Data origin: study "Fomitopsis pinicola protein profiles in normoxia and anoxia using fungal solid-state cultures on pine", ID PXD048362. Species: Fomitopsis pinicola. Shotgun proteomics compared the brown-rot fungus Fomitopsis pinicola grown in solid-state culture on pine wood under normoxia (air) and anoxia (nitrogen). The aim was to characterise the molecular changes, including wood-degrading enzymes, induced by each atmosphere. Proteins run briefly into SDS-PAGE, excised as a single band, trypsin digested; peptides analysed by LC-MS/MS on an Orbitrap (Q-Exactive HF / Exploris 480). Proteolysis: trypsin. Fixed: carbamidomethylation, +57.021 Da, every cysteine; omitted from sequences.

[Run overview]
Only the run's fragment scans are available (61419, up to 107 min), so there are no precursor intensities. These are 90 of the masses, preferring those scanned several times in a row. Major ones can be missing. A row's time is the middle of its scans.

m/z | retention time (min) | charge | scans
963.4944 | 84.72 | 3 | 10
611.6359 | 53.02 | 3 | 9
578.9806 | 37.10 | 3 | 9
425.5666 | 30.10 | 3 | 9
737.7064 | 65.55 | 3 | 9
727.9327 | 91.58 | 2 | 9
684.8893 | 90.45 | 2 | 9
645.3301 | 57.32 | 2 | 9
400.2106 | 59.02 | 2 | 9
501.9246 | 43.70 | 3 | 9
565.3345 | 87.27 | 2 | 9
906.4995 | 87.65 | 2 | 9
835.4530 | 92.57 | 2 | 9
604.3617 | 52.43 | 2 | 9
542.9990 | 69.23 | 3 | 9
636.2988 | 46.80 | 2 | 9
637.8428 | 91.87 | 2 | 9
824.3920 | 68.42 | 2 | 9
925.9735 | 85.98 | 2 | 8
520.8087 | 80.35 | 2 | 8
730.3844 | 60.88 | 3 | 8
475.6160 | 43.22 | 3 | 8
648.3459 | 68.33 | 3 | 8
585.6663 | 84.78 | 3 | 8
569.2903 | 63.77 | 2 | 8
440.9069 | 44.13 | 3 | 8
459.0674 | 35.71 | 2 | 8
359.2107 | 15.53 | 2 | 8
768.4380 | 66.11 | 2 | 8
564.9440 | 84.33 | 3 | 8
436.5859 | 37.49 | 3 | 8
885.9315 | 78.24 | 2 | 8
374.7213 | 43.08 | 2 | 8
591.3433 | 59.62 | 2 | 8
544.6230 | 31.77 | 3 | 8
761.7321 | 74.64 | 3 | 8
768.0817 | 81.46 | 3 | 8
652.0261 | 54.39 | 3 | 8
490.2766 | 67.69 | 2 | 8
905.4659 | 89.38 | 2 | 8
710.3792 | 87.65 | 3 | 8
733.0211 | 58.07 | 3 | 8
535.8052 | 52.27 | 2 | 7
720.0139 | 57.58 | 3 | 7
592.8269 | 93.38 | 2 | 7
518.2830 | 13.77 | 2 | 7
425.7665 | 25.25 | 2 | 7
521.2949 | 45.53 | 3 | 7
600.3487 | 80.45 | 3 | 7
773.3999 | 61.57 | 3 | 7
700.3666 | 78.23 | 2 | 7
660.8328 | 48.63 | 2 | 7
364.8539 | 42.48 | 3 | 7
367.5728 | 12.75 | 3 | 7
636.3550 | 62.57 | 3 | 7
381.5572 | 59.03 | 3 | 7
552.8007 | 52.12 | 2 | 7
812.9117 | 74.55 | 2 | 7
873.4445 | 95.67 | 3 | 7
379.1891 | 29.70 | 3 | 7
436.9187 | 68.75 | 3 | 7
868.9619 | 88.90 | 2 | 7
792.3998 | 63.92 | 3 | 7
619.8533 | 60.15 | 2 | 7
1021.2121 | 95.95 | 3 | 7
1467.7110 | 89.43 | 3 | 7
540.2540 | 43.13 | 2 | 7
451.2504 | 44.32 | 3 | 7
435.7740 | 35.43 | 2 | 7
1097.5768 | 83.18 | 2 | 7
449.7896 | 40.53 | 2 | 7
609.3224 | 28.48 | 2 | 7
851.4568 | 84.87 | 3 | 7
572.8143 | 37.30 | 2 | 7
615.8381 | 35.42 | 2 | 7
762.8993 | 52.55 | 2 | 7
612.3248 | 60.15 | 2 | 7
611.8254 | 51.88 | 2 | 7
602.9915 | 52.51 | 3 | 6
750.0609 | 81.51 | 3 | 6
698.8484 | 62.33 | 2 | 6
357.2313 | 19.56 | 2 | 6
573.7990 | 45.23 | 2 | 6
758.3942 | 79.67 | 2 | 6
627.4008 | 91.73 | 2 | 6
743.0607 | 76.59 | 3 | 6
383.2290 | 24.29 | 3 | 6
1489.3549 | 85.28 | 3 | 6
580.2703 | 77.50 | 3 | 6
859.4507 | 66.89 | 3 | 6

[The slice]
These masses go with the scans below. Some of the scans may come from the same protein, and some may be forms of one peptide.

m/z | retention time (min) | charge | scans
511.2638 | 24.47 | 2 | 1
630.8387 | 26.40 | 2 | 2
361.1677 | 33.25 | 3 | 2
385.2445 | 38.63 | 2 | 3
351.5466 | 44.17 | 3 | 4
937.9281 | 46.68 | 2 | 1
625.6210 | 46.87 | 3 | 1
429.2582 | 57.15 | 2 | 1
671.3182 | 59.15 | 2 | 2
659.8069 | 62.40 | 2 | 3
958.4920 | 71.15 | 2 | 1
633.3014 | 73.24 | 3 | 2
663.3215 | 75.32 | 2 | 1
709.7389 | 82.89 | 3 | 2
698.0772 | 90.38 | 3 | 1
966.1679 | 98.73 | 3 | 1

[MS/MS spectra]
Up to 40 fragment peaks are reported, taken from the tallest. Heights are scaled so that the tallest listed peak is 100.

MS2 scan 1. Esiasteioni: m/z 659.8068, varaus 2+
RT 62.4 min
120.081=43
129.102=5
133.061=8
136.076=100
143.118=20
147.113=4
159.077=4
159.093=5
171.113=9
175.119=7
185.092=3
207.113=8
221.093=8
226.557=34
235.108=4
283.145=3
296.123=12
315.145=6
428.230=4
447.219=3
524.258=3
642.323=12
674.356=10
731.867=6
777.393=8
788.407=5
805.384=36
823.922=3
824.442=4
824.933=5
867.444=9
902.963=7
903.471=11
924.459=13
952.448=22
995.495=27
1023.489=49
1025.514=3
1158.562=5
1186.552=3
What it could be:
* RGEELGYFAYGG - fairly high
Matched peaks:
m/z 120.08: immonium F
m/z 133.06: y2
m/z 136.08: immonium Y
m/z 143.12: int(LG-CO)
m/z 171.11: int(LG)
m/z 207.11: int(AY-CO)
m/z 221.09: int(GY)
m/z 235.11: int(AY)
m/z 296.12: y3
m/z 642.32: b6
m/z 777.39: a7
m/z 805.38: b7
m/z 924.46: a8
m/z 952.45: b8
m/z 995.50: a9
m/z 1023.49: b9
m/z 1158.56: a10
m/z 1186.55: b10

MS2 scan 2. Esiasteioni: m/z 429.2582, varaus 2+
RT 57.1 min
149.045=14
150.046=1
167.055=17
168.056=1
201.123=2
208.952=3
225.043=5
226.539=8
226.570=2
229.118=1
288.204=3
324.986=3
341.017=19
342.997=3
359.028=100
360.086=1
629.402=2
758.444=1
What it could be:
* VELIDLR - fairly high
Matched peaks:
m/z 201.12: a2
m/z 229.12: b2
m/z 288.20: y2
m/z 629.40: y5
m/z 758.44: y6

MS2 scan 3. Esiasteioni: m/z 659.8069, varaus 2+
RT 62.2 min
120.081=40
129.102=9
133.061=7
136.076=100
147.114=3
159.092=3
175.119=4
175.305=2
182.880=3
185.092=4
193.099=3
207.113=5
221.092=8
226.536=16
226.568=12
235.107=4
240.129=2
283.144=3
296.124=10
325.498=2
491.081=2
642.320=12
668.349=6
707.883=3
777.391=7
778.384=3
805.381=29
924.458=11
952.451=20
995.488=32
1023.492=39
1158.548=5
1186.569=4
The same precursor as scan 1 and at about the same time. Recurring here: that scan's b6, b7, b8, b9, y2 and y3.
What it could be:
* RGEELGYFAYGG - fairly high
Matched peaks:
m/z 120.08: immonium F
m/z 133.06: y2
m/z 136.08: immonium Y
m/z 193.10: int(GY-CO)
m/z 207.11: int(AY-CO)
m/z 221.09: int(GY)
m/z 235.11: int(AY)
m/z 296.12: y3
m/z 642.32: b6
m/z 777.39: a7
m/z 805.38: b7
m/z 924.46: a8
m/z 952.45: b8
m/z 995.49: a9
m/z 1023.49: b9

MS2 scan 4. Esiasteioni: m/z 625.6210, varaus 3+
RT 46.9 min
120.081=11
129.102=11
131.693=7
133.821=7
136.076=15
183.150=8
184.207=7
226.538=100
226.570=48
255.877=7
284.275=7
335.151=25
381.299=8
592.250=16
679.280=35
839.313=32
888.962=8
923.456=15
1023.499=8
What it could be:
* PVQNADIAGGICSAADCR - fairly high
Matched peaks:
m/z 335.15: y2
m/z 592.25: y5
m/z 679.28: y6
m/z 839.31: y7
m/z 923.46: b10

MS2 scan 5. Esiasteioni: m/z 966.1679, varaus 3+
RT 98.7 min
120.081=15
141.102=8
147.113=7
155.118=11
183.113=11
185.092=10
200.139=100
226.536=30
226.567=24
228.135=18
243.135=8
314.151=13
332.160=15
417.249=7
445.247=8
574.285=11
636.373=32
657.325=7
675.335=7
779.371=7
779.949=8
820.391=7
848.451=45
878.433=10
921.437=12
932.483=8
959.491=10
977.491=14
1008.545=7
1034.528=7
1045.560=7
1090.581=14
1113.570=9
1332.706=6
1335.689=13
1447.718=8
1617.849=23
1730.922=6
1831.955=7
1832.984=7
What it could be:
* NIPSFIETYTIGLDELLEPDPTKYK - fairly high
Matched peaks:
m/z 120.08: immonium F
m/z 147.11: y1
m/z 185.09: int(PS)
m/z 200.14: a2
m/z 228.14: b2
m/z 243.14: int(IE)
m/z 314.15: int(PSF-H2O)
m/z 332.16: int(PSF)
m/z 445.25: int(IPSF)
m/z 574.29: int(PSFIE)
m/z 636.37: y5
m/z 675.34: int(PSFIET)
m/z 848.45: y7
m/z 959.49: y8-H2O
m/z 977.49: y8
m/z 1090.58: y9
m/z 1332.71: y11
m/z 1447.72: y12
m/z 1617.85: y14
m/z 1730.92: y15
m/z 1831.96: y16

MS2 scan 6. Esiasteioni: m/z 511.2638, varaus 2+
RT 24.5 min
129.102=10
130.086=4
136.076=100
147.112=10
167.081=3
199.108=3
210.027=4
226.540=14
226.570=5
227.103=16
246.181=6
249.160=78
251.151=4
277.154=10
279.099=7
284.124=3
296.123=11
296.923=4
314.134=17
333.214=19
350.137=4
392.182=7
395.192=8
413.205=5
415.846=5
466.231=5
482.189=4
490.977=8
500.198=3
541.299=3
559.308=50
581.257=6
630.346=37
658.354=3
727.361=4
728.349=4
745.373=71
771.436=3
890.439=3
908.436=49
What it could be:
* IYDAPESVK - high
Matched peaks:
m/z 129.10: y1-H2O
m/z 130.09: y1-NH3
m/z 136.08: immonium Y
m/z 147.11: y1
m/z 199.11: int(PE-CO)
m/z 227.10: int(PE)
m/z 246.18: y2
m/z 249.16: a2
m/z 277.15: b2
m/z 279.10: int(YD)
m/z 284.12: int(DAP)
m/z 296.12: int(PES-H2O)
m/z 314.13: int(PES)
m/z 333.21: y3
m/z 350.14: int(YDA)
m/z 392.18: b3
m/z 413.21: int(PESV)
m/z 541.30: y5-H2O
m/z 559.31: y5
m/z 630.35: y6
m/z 727.36: y7-H2O
m/z 728.35: y7-NH3
m/z 745.37: y7
m/z 908.44: y8

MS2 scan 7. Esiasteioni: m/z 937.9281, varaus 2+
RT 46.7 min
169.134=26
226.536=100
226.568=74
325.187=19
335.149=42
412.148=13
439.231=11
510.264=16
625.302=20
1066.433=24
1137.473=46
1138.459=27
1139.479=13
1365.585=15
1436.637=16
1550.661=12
What it could be:
* PVQNADIAGGICSAADCR - fairly high
Matched peaks:
m/z 169.13: a2
m/z 325.19: b3
m/z 335.15: y2
m/z 439.23: b4
m/z 510.26: b5
m/z 625.30: b6
m/z 1066.43: y10
m/z 1137.47: y11
m/z 1365.59: y13
m/z 1436.64: y14
m/z 1550.66: y15

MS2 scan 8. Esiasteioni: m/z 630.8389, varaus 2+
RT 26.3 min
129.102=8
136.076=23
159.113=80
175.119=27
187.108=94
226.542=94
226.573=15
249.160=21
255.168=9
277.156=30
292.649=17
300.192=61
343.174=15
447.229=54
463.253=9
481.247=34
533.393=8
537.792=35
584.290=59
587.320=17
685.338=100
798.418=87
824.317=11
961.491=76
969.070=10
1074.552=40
What it could be:
* SVLYLTHGASGR - high
Matched peaks:
m/z 136.08: immonium Y
m/z 159.11: a2
m/z 175.12: y1
m/z 187.11: b2
m/z 249.16: int(LY-CO)
m/z 277.16: int(LY)
m/z 292.65: y6 2+
m/z 300.19: b3
m/z 343.17: y7 2+
m/z 447.23: y5
m/z 463.25: b4
m/z 481.25: y9 2+
m/z 537.79: y10 2+
m/z 584.29: y6
m/z 587.32: y11 2+
m/z 685.34: y7
m/z 798.42: y8
m/z 961.49: y9
m/z 1074.55: y10

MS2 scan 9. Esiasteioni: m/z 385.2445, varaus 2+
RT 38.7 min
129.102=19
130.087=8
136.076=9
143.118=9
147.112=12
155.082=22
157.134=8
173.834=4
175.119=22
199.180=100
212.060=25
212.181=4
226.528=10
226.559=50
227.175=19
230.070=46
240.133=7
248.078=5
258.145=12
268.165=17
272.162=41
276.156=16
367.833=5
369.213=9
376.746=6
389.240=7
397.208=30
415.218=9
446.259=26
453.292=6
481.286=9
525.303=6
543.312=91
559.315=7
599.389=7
What it could be:
* LIPGLEK - fairly high
Matched peaks:
m/z 129.10: y1-H2O
m/z 130.09: y1-NH3
m/z 147.11: y1
m/z 155.08: int(PG)
m/z 199.18: a2
m/z 227.18: b2
m/z 258.15: y2-H2O
m/z 268.17: int(IPG)
m/z 272.16: y5 2+
m/z 276.16: y2
m/z 389.24: y3
m/z 397.21: int(PGLE)
m/z 446.26: y4
m/z 525.30: y5-H2O
m/z 543.31: y5

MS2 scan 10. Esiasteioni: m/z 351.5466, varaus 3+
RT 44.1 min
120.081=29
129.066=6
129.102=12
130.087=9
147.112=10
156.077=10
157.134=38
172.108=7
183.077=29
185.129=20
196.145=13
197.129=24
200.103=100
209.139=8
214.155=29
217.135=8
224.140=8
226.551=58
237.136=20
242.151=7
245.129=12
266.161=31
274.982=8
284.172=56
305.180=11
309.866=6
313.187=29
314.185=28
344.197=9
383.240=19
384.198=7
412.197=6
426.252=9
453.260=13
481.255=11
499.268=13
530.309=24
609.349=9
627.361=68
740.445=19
What it could be:
* LAQLPFVHK - high
Matched peaks:
m/z 120.08: immonium F
m/z 129.10: y1-H2O
m/z 130.09: y1-NH3
m/z 147.11: y1
m/z 157.13: a2
m/z 172.11: int(AQ-CO)
m/z 185.13: b2
m/z 200.10: int(AQ)
m/z 209.14: int(VH-CO)
m/z 214.16: int(QL-CO)
m/z 217.14: int(PF-CO)
m/z 237.14: int(VH)
m/z 242.15: int(QL)
m/z 245.13: int(PF)
m/z 266.16: y2-H2O
m/z 284.17: y2
m/z 313.19: b3
m/z 314.19: y5 2+
m/z 344.20: int(PFV)
m/z 383.24: y3
m/z 481.26: int(PFVH)
m/z 530.31: y4
m/z 627.36: y5
m/z 740.45: y6

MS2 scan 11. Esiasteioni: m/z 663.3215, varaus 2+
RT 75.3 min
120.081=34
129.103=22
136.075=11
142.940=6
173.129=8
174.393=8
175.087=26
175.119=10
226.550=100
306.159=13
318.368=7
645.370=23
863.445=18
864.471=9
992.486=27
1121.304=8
What it could be:
* FWESMPIYPR - fairly high
Matched peaks:
m/z 120.08: immonium F
m/z 136.08: immonium Y
m/z 175.12: y1
m/z 306.16: a2
m/z 645.37: y5
m/z 863.45: y7
m/z 992.49: y8

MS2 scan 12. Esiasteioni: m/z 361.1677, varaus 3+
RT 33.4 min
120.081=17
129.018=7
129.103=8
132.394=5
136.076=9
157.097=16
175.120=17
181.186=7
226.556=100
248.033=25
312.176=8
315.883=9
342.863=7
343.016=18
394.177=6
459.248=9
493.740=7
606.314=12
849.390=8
What it could be:
* TMNEFFHR - high
Matched peaks:
m/z 120.08: immonium F
m/z 175.12: y1
m/z 312.18: y2
m/z 459.25: y3
m/z 606.31: y4
m/z 849.39: y6

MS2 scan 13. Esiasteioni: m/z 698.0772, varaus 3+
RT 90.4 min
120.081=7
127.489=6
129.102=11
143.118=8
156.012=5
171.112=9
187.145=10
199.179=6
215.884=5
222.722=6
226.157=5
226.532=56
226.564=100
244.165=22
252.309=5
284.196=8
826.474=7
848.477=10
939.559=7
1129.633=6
What it could be:
* GLLLASIRDPNPVIFLEPK - fairly high
Matched peaks:
m/z 120.08: immonium F
m/z 129.10: y1-H2O
m/z 143.12: a2
m/z 171.11: b2
m/z 226.16: y2-H2O
m/z 244.17: y2
m/z 284.20: b3
m/z 848.48: y15 2+
m/z 939.56: b9

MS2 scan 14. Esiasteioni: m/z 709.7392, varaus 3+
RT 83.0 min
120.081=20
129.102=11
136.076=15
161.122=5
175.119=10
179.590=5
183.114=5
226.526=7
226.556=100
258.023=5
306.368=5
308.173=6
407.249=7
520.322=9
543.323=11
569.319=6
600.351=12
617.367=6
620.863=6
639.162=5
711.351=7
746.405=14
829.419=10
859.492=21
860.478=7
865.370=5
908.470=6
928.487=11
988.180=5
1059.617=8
What it could be:
* KLLQNKDVESILEELSIR - fairly high
Matched peaks:
m/z 175.12: y1
m/z 569.32: b10-H2O 2+
m/z 617.37: y5
m/z 746.41: y6
m/z 859.49: y7
m/z 1059.62: y9

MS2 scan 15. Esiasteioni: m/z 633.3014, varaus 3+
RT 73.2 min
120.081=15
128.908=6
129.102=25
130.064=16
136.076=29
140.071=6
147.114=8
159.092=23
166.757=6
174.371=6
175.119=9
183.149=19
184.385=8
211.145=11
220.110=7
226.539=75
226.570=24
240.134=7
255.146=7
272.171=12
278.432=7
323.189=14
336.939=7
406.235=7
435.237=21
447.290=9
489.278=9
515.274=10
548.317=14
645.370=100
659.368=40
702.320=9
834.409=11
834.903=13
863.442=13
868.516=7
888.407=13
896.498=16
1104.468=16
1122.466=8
Relative to scan 11, this peptide measures about 572.25 Da heavier. The peaks in common include scan 11's y1, y5 and y7.
What it could be:
* ETGQ(+0.98)RFWESMPIYPR - fairly high
Matched peaks:
m/z 120.08: immonium F
m/z 136.08: immonium Y
m/z 159.09: immonium W
m/z 175.12: y1
m/z 183.15: int(PI-CO)
m/z 211.15: int(PI)
m/z 255.15: y2-NH3
m/z 272.17: y2
m/z 323.19: y5 2+
m/z 435.24: y3
m/z 548.32: y4
m/z 645.37: y5
m/z 702.32: b6-H2O
m/z 834.41: y13 2+
m/z 834.90: y13 2+ 13C
m/z 863.44: y7
m/z 888.41: b7-H2O
m/z 1104.47: b9-H2O

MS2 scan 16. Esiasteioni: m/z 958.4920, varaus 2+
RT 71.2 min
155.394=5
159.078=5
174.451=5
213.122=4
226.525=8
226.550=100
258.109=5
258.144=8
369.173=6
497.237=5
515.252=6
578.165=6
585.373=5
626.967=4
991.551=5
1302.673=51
What it could be:
* SAVEQVPVDDYQLPLSR - fairly high
Matched peaks:
m/z 159.08: b2
m/z 258.14: b3
m/z 369.17: b4-H2O
m/z 497.24: b5-H2O
m/z 515.25: b5
m/z 585.37: y5
m/z 1302.67: y11

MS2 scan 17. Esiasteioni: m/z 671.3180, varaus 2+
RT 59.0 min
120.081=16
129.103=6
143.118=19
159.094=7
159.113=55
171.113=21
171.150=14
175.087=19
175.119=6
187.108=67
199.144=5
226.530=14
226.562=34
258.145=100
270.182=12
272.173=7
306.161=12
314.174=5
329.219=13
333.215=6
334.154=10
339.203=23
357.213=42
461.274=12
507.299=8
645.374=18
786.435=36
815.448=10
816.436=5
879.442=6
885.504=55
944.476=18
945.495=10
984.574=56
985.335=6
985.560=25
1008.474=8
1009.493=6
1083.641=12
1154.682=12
Compared with scan 11, the neutral mass is about 15.99 Da heavier. Recurring here: scan 11's y1 and y5. Shifted by that mass: that scan's y7 to 879.44, y8 to 1008.47.
What it could be:
* FWESM(+15.99)PIYPR - fairly high
Matched peaks:
m/z 120.08: immonium F
m/z 159.09: immonium W
m/z 175.12: y1
m/z 272.17: y2
m/z 306.16: a2
m/z 334.15: b2
m/z 645.37: y5
m/z 815.45: y7-CH4SO
m/z 879.44: y7
m/z 1008.47: y8
Likely co-fragmented peptide: SVAVVVDPIQSVK/2 at m/z 670.89, with b2 187.11, b3 258.15, y3 333.22, b4 357.21, y4 461.27, y7 786.44, y8 885.50, y9 984.57, y10 1083.64, y11 1154.68

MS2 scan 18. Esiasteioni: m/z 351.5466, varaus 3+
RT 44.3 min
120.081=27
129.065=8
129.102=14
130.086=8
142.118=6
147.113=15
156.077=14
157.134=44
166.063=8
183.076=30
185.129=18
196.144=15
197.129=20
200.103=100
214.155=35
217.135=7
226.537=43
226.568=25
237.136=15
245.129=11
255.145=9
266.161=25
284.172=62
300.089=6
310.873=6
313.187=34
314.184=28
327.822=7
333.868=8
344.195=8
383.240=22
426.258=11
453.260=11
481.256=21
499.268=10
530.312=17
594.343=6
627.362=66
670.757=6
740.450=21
The same precursor as scan 10 and at about the same time. The peaks in common include scan 10's b3, y1, y2, y3, y4, y5, y5 2+ and y6.
What it could be:
* LAQLPFVHK - high
Matched peaks:
m/z 120.08: immonium F
m/z 129.10: y1-H2O
m/z 130.09: y1-NH3
m/z 147.11: y1
m/z 157.13: a2
m/z 185.13: b2
m/z 200.10: int(AQ)
m/z 217.14: int(PF-CO)
m/z 237.14: int(VH)
m/z 245.13: int(PF)
m/z 266.16: y2-H2O
m/z 284.17: y2
m/z 313.19: b3
m/z 314.18: y5 2+
m/z 344.20: int(PFV)
m/z 383.24: y3
m/z 481.26: int(PFVH)
m/z 530.31: y4
m/z 627.36: y5
m/z 740.45: y6

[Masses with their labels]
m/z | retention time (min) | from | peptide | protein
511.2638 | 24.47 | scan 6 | IYDAPESVK | phosphatidylserine decarboxylase (S8F1Y4)
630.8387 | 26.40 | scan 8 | SVLYLTHGASGR | phosphatidylserine decarboxylase (S8F1Y4)
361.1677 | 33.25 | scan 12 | TMNEFFHR | phosphatidylserine decarboxylase (S8F1Y4)
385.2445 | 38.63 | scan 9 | LIPGLEK | phosphatidylserine decarboxylase (S8F1Y4)
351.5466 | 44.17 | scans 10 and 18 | LAQLPFVHK | phosphatidylserine decarboxylase (S8F1Y4)
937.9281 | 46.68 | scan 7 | PVQNADIAGGICSAADCR | phosphatidylserine decarboxylase (S8F1Y4)
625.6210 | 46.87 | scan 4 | PVQNADIAGGICSAADCR | phosphatidylserine decarboxylase (S8F1Y4)
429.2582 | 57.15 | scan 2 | VELIDLR | 3-methyl-2-oxobutanoate dehydrogenase (2-methylpropanoyl-transferring) (S8DW27)
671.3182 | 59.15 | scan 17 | FWESM(+15.99)PIYPR | phosphatidylserine decarboxylase (S8F1Y4)
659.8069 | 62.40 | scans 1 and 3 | RGEELGYFAYGG | phosphatidylserine decarboxylase (S8F1Y4)
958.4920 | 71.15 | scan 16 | SAVEQVPVDDYQLPLSR | 3-methyl-2-oxobutanoate dehydrogenase (2-methylpropanoyl-transferring) (S8DW27)
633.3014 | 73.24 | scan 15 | ETGQ(+0.98)RFWESMPIYPR | phosphatidylserine decarboxylase (S8F1Y4)
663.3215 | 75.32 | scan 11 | FWESMPIYPR | phosphatidylserine decarboxylase (S8F1Y4)
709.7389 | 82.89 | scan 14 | KLLQNKDVESILEELSIR | phosphatidylserine decarboxylase (S8F1Y4)
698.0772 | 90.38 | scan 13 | GLLLASIRDPNPVIFLEPK | 3-methyl-2-oxobutanoate dehydrogenase (2-methylpropanoyl-transferring) (S8DW27)
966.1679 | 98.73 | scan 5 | NIPSFIETYTIGLDELLEPDPTKYK | phosphatidylserine decarboxylase (S8F1Y4)

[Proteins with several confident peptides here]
- Scans 1, 3, 4, 5, 6, 7, 8, 9, 10, 11, 12, 14, 15, 17 and 18: 11 peptides of phosphatidylserine decarboxylase (FOMPIDRAFT_140862, S8F1Y4, Fomitopsis schrenkii). These scans cover residues 4-19, 34-48, 62-79, 83-124, 132-149, 245-256 and 285-296 of its 344 residues.
- Scans 2, 13 and 16: 3 peptides of 3-methyl-2-oxobutanoate dehydrogenase (2-methylpropanoyl-transferring) (FOMPIDRAFT_1025241, S8DW27, Fomitopsis schrenkii). These scans cover residues 236-254, 259-275 and 324-330 of its 417 residues.